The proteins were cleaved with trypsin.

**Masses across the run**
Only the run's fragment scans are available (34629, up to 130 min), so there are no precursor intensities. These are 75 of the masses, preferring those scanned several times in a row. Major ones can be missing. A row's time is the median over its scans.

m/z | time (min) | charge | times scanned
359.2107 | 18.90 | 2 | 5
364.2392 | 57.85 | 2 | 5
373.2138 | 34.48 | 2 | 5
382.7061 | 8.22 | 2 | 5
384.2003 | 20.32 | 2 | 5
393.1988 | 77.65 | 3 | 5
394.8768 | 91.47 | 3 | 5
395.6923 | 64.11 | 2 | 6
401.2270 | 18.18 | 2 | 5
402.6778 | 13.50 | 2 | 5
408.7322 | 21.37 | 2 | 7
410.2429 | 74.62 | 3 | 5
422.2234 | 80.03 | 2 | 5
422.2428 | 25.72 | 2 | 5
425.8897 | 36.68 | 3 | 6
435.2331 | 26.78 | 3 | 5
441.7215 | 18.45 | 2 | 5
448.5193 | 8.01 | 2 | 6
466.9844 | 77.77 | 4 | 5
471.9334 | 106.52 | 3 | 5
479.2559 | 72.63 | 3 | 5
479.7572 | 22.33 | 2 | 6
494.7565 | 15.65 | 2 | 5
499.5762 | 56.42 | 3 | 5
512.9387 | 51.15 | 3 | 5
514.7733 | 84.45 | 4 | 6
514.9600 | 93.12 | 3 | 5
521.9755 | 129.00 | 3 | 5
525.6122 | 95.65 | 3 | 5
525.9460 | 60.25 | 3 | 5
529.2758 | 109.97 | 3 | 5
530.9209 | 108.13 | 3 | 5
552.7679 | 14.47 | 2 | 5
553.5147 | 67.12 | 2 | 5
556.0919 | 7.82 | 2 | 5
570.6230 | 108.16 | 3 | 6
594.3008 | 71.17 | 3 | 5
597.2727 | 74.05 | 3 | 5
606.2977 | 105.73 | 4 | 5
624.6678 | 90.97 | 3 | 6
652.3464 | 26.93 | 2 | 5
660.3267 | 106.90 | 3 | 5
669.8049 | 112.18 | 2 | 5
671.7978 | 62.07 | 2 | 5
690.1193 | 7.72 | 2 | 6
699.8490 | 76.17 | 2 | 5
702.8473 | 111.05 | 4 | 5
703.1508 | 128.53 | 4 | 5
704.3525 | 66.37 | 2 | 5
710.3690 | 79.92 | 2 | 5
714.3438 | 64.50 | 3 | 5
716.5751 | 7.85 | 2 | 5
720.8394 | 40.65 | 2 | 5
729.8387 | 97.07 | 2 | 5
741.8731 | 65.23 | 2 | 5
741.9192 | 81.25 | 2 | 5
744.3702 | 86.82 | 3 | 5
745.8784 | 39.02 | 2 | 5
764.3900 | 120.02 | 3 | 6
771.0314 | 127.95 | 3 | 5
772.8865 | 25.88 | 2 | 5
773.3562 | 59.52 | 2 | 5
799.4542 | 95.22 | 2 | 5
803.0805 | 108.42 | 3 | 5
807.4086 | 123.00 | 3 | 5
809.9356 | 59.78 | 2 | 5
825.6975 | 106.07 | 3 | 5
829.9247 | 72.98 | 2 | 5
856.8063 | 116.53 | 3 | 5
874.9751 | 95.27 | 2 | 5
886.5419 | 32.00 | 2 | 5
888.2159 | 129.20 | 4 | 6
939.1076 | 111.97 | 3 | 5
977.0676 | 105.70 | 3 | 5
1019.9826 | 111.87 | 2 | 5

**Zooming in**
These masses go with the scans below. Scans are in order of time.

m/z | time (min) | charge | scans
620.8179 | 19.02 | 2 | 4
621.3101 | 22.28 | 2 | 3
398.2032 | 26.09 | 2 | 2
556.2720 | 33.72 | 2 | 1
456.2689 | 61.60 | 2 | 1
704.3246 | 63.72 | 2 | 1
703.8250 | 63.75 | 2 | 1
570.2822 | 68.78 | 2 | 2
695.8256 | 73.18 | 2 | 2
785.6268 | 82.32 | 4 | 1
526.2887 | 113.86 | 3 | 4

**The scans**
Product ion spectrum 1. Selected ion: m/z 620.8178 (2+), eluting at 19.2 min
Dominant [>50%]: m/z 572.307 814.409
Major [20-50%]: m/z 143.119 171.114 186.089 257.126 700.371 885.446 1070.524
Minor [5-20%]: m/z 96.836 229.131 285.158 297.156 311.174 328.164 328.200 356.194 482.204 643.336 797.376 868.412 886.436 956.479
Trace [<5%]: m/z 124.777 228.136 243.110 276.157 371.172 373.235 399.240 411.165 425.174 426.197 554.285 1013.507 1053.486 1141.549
Proposed peptide: VAGGAANGAPAQEK, probability 99%
Matched peaks: 572.307 (y5) | 814.409 (y8) | 700.371 (y7) | 143.119 (a2) | 257.126 (int AAN) | 171.114 (b2) | 885.446 (y9) | 1070.524 (y12) | 186.089 (int AN) | 328.200 (a5) | 797.376 (y8-NH3) | 297.156 (int PAQ) | 285.158 (b4) | 956.479 (y10) | 356.194 (b5) | 228.136 (b3) | 1013.507 (y11) | 243.110 (int ANG) | 276.157 (y2)

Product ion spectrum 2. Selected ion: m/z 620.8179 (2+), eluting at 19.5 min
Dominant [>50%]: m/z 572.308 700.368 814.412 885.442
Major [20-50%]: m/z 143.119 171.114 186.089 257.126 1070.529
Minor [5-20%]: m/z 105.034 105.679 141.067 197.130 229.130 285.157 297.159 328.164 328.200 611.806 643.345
The same precursor as scan 1 and at about the same time. Shared peaks include scan 1's b2, b4, y5, y7, y8, y9 and y12.
Proposed peptide: VAGGAANGAPAQEK, probability 99%
Matched peaks: 572.308 (y5) | 814.412 (y8) | 700.368 (y7) | 885.442 (y9) | 1070.529 (y12) | 257.126 (int AAN) | 171.114 (b2) | 143.119 (a2) | 186.089 (int AN) | 643.345 (y6) | 285.157 (b4) | 297.159 (int PAQ)

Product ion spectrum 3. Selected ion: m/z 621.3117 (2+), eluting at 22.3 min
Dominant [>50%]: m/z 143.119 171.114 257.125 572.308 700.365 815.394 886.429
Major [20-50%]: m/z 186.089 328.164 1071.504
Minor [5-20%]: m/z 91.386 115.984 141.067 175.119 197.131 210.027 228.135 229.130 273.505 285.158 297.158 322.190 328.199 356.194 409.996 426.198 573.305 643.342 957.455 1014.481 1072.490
Relative to scan 2, the neutral mass is about 0.99 Da heavier. The peaks in common include scan 2's b2, b4, y5, y6 and y7. Shifted by that mass: that scan's y8 to 815.394, y9 to 886.429, y12 to 1071.504.
Proposed peptide: VAGGAAN(+0.98)GAPAQEK, probability 99%
Matched peaks: 815.394 (y8) | 572.308 (y5) | 886.429 (y9) | 257.125 (int AGGA) | 700.365 (y7) | 143.119 (a2) | 171.114 (b2) | 186.089 (int AGG) | 1071.504 (y12) | 1014.481 (y11) | 328.199 (a5) | 957.455 (y10) | 285.158 (b4) | 643.342 (y6) | 228.135 (b3) | 297.158 (int PAQ) | 356.194 (b5) | 426.198 (int PAQE)

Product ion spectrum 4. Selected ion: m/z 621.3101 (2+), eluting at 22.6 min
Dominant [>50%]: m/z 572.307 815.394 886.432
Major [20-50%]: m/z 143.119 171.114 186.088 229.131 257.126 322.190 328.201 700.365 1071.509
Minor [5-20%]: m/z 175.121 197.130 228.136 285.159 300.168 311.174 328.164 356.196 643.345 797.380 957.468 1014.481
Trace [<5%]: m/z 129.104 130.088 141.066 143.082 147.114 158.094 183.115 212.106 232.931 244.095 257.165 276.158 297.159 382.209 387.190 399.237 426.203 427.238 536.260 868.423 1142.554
The same precursor as scan 3 and at about the same time. Recurring here: scan 3's y5, y6, y7, y8, y9, y10, y11 and y12.
Proposed peptide: VAGGAAN(+0.98)GAPAQEK, probability 99%
Matched peaks: 815.394 (y8) | 572.307 (y5) | 886.432 (y9) | 257.126 (int AGGA) | 171.114 (b2) | 143.119 (a2) | 186.088 (int AGG) | 700.365 (y7) | 1071.509 (y12) | 328.201 (a5) | 285.159 (b4) | 957.468 (y10) | 356.196 (b5) | 643.345 (y6) | 228.136 (b3) | 1014.481 (y11) | 797.380 (y8-H2O) | 297.159 (int PAQ) | 426.203 (int PAQE) | 147.114 (y1) | 868.423 (y9-H2O) | 399.237 (a6) | 276.158 (y2) | 387.190 (y3-NH3) | 143.082 (int AA) | 1142.554 (y13) | 130.088 (y1-NH3) | 536.260 (y12^2) | 129.104 (y1-H2O) | 427.238 (b6) | 244.095 (int AN(+0.98)G)

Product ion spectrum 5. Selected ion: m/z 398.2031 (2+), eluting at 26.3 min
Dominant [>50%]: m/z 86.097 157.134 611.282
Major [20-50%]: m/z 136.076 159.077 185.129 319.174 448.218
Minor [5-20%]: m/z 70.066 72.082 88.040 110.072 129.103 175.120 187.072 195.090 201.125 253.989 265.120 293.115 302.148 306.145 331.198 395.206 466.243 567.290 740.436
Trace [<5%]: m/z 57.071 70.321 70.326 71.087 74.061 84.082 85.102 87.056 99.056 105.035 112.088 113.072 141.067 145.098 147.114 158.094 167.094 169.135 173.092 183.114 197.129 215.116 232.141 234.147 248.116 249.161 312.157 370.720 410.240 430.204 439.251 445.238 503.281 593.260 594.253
Proposed peptide: AIYESGR, probability 99%
Matched peaks: 157.134 (a2) | 611.282 (y5) | 86.097 (Imm-L/I) | 136.076 (Imm-Y) | 319.174 (y3) | 448.218 (y4) | 185.129 (b2) | 265.120 (int YE-CO) | 293.115 (int YE) | 175.120 (y1) | 306.145 (y5^2) | 302.148 (y3-NH3) | 158.094 (y1-NH3) | 430.204 (y4-H2O) | 594.253 (y5-NH3) | 232.141 (y2) | 112.088 (Imm-R-NH3) | 215.116 (y2-NH3)

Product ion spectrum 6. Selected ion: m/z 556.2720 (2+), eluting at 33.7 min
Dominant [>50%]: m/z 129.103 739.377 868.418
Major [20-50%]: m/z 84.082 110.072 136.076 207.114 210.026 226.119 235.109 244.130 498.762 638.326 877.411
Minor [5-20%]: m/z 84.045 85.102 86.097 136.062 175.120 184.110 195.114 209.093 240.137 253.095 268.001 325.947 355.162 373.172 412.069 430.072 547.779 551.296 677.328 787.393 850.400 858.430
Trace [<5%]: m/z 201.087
Proposed peptide: DKETSTAGFR, probability 98%
Matched peaks: 868.418 (y8) | 739.377 (y7) | 226.119 (b2-H2O) | 638.326 (y6) | 84.082 (Imm-K-NH3) | 244.130 (b2) | 498.762 (y9^2) | 175.120 (y1) | 551.296 (y5) | 373.172 (b3) | 355.162 (b3-H2O) | 850.400 (y8-H2O) | 84.045 (Imm-E-H2O)

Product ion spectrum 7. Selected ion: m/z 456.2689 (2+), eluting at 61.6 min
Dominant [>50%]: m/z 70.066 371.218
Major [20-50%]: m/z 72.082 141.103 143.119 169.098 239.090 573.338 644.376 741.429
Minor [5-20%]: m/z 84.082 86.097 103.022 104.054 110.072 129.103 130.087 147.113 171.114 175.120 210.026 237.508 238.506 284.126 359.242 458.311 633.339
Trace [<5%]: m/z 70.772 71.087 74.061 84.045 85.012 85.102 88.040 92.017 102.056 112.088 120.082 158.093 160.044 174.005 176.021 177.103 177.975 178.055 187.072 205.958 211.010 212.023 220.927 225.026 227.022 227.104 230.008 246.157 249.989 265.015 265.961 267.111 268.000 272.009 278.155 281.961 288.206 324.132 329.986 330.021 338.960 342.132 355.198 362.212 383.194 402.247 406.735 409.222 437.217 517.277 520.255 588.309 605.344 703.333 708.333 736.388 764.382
Proposed peptide: VAPADVLAR, probability 99%
Matched peaks: 371.218 (y7^2) | 70.066 (Imm-P) | 573.338 (y5) | 644.376 (y6) | 741.429 (y7) | 72.082 (Imm-V) | 143.119 (a2) | 141.103 (int AP-CO) | 169.098 (int AP) | 171.114 (b2) | 86.097 (Imm-L/I) | 458.311 (y4) | 175.120 (y1) | 284.126 (int PAD) | 359.242 (y3) | 406.735 (y8^2) | 383.194 (int PADV) | 88.040 (Imm-D) | 246.157 (y2) | 158.093 (y1-NH3) | 187.072 (int AD) | 362.212 (y7-H2O^2) | 112.088 (Imm-R-NH3)

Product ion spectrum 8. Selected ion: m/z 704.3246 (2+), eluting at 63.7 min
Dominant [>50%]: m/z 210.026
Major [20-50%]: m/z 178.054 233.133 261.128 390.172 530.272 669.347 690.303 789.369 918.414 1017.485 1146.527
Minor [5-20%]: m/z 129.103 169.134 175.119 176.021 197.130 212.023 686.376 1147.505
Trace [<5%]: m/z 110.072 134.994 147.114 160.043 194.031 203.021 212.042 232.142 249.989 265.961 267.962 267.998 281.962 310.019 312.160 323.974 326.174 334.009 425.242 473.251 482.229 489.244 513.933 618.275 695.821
Proposed peptide: M(+15.99)LEVEVC(+57.02)GPGSGR as its M+1 isotope, probability 99%
Matched peaks: 261.128 (b2) | 1017.485 (y10) | 233.133 (a2) | 390.172 (b3) | 1146.527 (y11) | 918.414 (y9) | 690.303 (y7) | 789.369 (y8) | 530.272 (y6) | 175.119 (y1) | 197.130 (b2-CH4SO) | 326.174 (b3-CH4SO) | 473.251 (y5) | 489.244 (b4) | 425.242 (b4-CH4SO) | 232.142 (y2)

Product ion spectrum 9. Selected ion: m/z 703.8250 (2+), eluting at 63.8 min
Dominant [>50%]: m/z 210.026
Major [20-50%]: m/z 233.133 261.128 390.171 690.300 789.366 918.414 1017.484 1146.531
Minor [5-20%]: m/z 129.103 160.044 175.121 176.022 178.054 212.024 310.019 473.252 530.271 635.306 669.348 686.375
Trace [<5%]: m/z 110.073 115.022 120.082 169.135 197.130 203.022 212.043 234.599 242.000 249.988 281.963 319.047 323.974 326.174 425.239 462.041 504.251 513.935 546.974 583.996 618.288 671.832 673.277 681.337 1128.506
Proposed peptide: M(+15.99)LEVEVC(+57.02)GPGSGR, probability 99%
Matched peaks: 918.414 (y9) | 261.128 (b2) | 233.133 (a2) | 690.300 (y7) | 1017.484 (y10) | 390.171 (b3) | 1146.531 (y11) | 789.366 (y8) | 530.271 (y6) | 175.121 (y1) | 473.252 (y5) | 326.174 (b3-CH4SO) | 618.288 (b5) | 1128.506 (y11-H2O) | 425.239 (b4-CH4SO) | 671.832 (precursor-CH4SO^2) | 197.130 (b2-CH4SO) | 673.277 (y7-NH3)

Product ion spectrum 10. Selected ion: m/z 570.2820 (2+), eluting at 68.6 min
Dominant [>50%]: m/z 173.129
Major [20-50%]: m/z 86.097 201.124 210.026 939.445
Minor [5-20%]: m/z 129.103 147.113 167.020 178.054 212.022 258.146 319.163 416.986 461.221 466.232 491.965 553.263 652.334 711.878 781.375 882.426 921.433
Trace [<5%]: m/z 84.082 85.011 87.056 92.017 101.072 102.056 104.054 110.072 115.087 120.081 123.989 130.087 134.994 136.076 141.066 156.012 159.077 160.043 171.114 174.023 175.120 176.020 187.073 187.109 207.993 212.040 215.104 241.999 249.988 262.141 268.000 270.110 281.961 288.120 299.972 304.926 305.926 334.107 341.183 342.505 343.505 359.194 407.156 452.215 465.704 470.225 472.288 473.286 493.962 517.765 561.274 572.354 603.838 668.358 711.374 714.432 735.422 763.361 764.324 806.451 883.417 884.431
Proposed peptide: SLGTEVSFGDK, probability 99%
Matched peaks: 173.129 (a2) | 939.445 (y9) | 86.097 (Imm-L/I) | 201.124 (b2) | 553.263 (y5) | 652.334 (y6) | 781.375 (y7) | 129.103 (y1-H2O) | 921.433 (y9-H2O) | 147.113 (y1) | 466.232 (y4) | 461.221 (y9-H2O^2) | 319.163 (y3) | 258.146 (b3) | 882.426 (y8) | 84.082 (Imm-K-NH3) | 159.077 (int GT) | 130.087 (y1-NH3) | 270.110 (int GTE-H2O) | 120.081 (Imm-F) | 288.120 (int GTE) | 141.066 (int GT-H2O) | 341.183 (b4-H2O) | 763.361 (y7-H2O) | 102.056 (Imm-E) | 517.765 (y10-H2O^2) | 561.274 (precursor-H2O^2) | 470.225 (y9^2) | 262.141 (y2) | 359.194 (b4) | 171.114 (int LG) | 187.109 (int VS) | 407.156 (int SFGD)

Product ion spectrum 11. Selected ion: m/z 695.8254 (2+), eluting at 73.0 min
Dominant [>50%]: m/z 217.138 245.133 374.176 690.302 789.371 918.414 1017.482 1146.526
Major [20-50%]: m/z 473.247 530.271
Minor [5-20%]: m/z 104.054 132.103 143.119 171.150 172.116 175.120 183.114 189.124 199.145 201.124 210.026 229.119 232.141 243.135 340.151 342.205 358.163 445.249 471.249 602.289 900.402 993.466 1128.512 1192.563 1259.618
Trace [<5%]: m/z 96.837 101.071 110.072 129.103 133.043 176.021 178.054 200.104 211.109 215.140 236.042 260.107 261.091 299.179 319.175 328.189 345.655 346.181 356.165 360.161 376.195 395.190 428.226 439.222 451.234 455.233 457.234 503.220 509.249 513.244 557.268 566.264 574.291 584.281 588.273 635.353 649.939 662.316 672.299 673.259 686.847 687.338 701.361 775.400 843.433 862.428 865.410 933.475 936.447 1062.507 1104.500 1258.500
Against scan 9, this peptide measures about 16.00 Da lighter. Shared peaks include that scan's y1, y6, y7, y8, y10 and y11. Shifted by that mass: that scan's b2 to 245.133, b3 to 374.176, b5 to 602.289.
Proposed peptide: MLEVEVC(+57.02)GPGSGR, probability 99%
Matched peaks: 217.138 (a2) | 918.414 (b8) | 690.302 (y7) | 374.176 (b3) | 245.133 (b2) | 1146.526 (y11) | 789.371 (y8) | 1017.482 (y10) | 530.271 (y6) | 473.247 (b4) | 229.119 (int EV) | 201.124 (int EV-CO) | 104.054 (Imm-M) | 243.135 (int LE) | 602.289 (b5) | 358.163 (int EVE) | 232.141 (y2) | 1128.512 (y11-H2O) | 1259.618 (y12) | 342.205 (int LEV) | 900.402 (b8-H2O) | 445.249 (a4) | 175.120 (y1) | 471.249 (int LEVE) | 340.151 (int EVE-H2O) | 211.109 (int EV-H2O) | 319.175 (y3) | 457.234 (int EVEV) | 701.361 (b6) | 328.189 (int VEV) | 346.181 (a3) | 574.291 (a5) | 215.140 (int LE-CO) | 584.281 (b5-H2O) | 356.165 (b3-H2O) | 395.190 (y8^2) | 455.233 (b4-H2O) | 345.655 (y7^2) | 509.249 (y10^2) | 133.043 (Imm-C(cam)) | 376.195 (y4) | 513.244 (y6-NH3) | 260.107 (int VC(+57.02))

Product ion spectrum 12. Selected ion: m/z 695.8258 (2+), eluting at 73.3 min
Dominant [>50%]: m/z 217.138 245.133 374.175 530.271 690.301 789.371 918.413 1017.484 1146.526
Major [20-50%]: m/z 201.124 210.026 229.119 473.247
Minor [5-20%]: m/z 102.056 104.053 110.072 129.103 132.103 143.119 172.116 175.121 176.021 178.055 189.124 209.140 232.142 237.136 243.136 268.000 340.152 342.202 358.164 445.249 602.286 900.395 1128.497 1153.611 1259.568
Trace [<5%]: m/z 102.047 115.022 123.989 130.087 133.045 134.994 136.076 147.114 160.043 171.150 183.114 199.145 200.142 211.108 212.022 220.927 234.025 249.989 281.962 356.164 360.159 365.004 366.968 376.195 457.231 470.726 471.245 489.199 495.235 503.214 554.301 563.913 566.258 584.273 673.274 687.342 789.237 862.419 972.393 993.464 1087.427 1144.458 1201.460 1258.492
The same precursor as scan 11 and at about the same time. Shared peaks include scan 11's y1, y2, y4, y6, y7, y8, y10 and y11.
Proposed peptide: MLEVEVC(+57.02)GPGSGR, probability 99%
Matched peaks: 217.138 (a2) | 690.301 (y7) | 918.413 (b8) | 789.371 (y8) | 245.133 (b2) | 1146.526 (y11) | 374.175 (b3) | 1017.484 (y10) | 530.271 (y6) | 473.247 (b4) | 201.124 (int EV-CO) | 229.119 (int EV) | 104.053 (Imm-M) | 358.164 (int EVE) | 243.136 (int LE) | 602.286 (b5) | 102.056 (Imm-E) | 342.202 (int LEV) | 900.395 (b8-H2O) | 175.121 (y1) | 445.249 (a4) | 232.142 (y2) | 340.152 (int EVE-H2O) | 471.245 (int LEVE) | 211.108 (int EV-H2O) | 584.273 (b5-H2O) | 376.195 (y4) | 673.274 (y7-NH3) | 457.231 (int EVEV) | 356.164 (b3-H2O) | 133.045 (Imm-C(cam))

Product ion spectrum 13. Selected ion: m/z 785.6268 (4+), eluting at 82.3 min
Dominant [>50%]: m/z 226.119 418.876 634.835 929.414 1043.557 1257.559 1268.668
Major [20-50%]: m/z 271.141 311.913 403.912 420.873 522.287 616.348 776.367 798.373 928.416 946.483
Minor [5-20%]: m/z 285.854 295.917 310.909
Proposed peptide: unknown

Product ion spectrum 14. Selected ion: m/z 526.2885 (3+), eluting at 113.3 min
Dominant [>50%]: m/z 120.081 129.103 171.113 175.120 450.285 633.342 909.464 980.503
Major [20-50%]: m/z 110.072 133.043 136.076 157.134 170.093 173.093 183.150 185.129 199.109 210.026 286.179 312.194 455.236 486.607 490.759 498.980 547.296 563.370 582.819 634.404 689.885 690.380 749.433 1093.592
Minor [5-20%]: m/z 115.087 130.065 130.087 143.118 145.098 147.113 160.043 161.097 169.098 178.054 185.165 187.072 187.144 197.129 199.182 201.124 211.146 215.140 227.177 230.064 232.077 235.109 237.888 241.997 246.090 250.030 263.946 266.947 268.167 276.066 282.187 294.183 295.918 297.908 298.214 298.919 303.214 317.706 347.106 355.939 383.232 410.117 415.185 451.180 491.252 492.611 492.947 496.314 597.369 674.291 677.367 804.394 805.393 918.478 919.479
Proposed peptide: TPLTALAC(+57.02)DAIFKR, probability 99%
Matched peaks: 633.342 (y11^2) | 450.285 (y3) | 120.081 (Imm-F) | 980.503 (y8) | 909.464 (y7) | 171.113 (a2) | 175.120 (y1) | 749.433 (y6) | 634.404 (y5) | 563.370 (y4) | 547.296 (y9^2) | 183.150 (int PL-CO) | 157.134 (int AL-CO) | 199.109 (b2) | 173.093 (int TA) | 455.236 (y7^2) | 582.819 (y10^2) | 133.043 (Imm-C(cam)) | 490.759 (y8^2) | 286.179 (int LTA) | 1093.592 (y9) | 312.194 (b3) | 185.129 (int AL) | 689.885 (y12^2) | 211.146 (int PL) | 215.140 (int LT) | 145.098 (int TA-CO) | 317.706 (y5^2) | 197.129 (int LT-H2O) | 268.167 (int LTA-H2O) | 294.183 (b3-H2O) | 276.066 (int C(+57.02)D) | 597.369 (b6) | 187.144 (int LT-CO) | 347.106 (int AC(+57.02)D) | 492.947 (y13^3 M+1) | 496.314 (int PLTAL) | 492.611 (y13^3) | 303.214 (y2) | 282.187 (y4^2) | 383.232 (int PLTA) | 187.072 (int DA) | 232.077 (int AC(+57.02))

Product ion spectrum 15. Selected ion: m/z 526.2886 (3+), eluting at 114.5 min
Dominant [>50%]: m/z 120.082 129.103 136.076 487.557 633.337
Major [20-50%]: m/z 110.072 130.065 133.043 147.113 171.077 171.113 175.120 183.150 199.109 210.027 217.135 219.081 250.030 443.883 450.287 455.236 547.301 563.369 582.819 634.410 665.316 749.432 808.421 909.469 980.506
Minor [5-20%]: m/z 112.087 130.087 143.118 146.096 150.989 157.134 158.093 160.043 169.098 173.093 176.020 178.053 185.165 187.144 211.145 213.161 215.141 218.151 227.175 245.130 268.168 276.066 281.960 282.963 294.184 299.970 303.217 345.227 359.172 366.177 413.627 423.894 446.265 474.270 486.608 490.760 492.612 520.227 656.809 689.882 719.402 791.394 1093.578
The same precursor as scan 14. Recurring here: that scan's y8, y8^2, y9, y9^2, y10^2, y11^2, y12^2 and y13^3.
Proposed peptide: TPLTALAC(+57.02)DAIFKR, probability 99%
Matched peaks: 120.082 (Imm-F) | 633.337 (y11^2) | 175.120 (y1) | 547.301 (y9^2) | 980.506 (y8) | 749.432 (y6) | 183.150 (int PL-CO) | 171.113 (a2) | 450.287 (y3) | 217.135 (y3-NH3^2) | 634.410 (y5) | 909.469 (y7) | 199.109 (b2) | 133.043 (Imm-C(cam)) | 563.369 (y4) | 455.236 (y7^2) | 582.819 (y10^2) | 492.612 (y13^3) | 689.882 (y12^2) | 490.760 (y8^2) | 215.141 (int LT) | 173.093 (int TA) | 294.184 (b3-H2O) | 211.145 (int PL) | 1093.578 (y9) | 187.144 (int LT-CO) | 158.093 (y1-NH3) | 303.217 (y2) | 276.066 (int C(+57.02)D) | 112.087 (Imm-R-NH3)

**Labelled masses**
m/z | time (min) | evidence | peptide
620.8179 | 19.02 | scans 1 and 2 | VAGGAANGAPAQEK
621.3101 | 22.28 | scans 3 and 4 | VAGGAAN(+0.98)GAPAQEK
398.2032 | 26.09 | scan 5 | AIYESGR
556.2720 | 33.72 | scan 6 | DKETSTAGFR
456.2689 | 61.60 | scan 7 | VAPADVLAR
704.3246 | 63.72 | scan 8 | M(+15.99)LEVEVC(+57.02)GPGSGR as its M+1 isotope
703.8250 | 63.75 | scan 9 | M(+15.99)LEVEVC(+57.02)GPGSGR
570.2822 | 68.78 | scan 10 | SLGTEVSFGDK
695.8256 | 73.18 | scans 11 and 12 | MLEVEVC(+57.02)GPGSGR
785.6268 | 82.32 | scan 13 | no label
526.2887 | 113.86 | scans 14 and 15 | TPLTALAC(+57.02)DAIFKR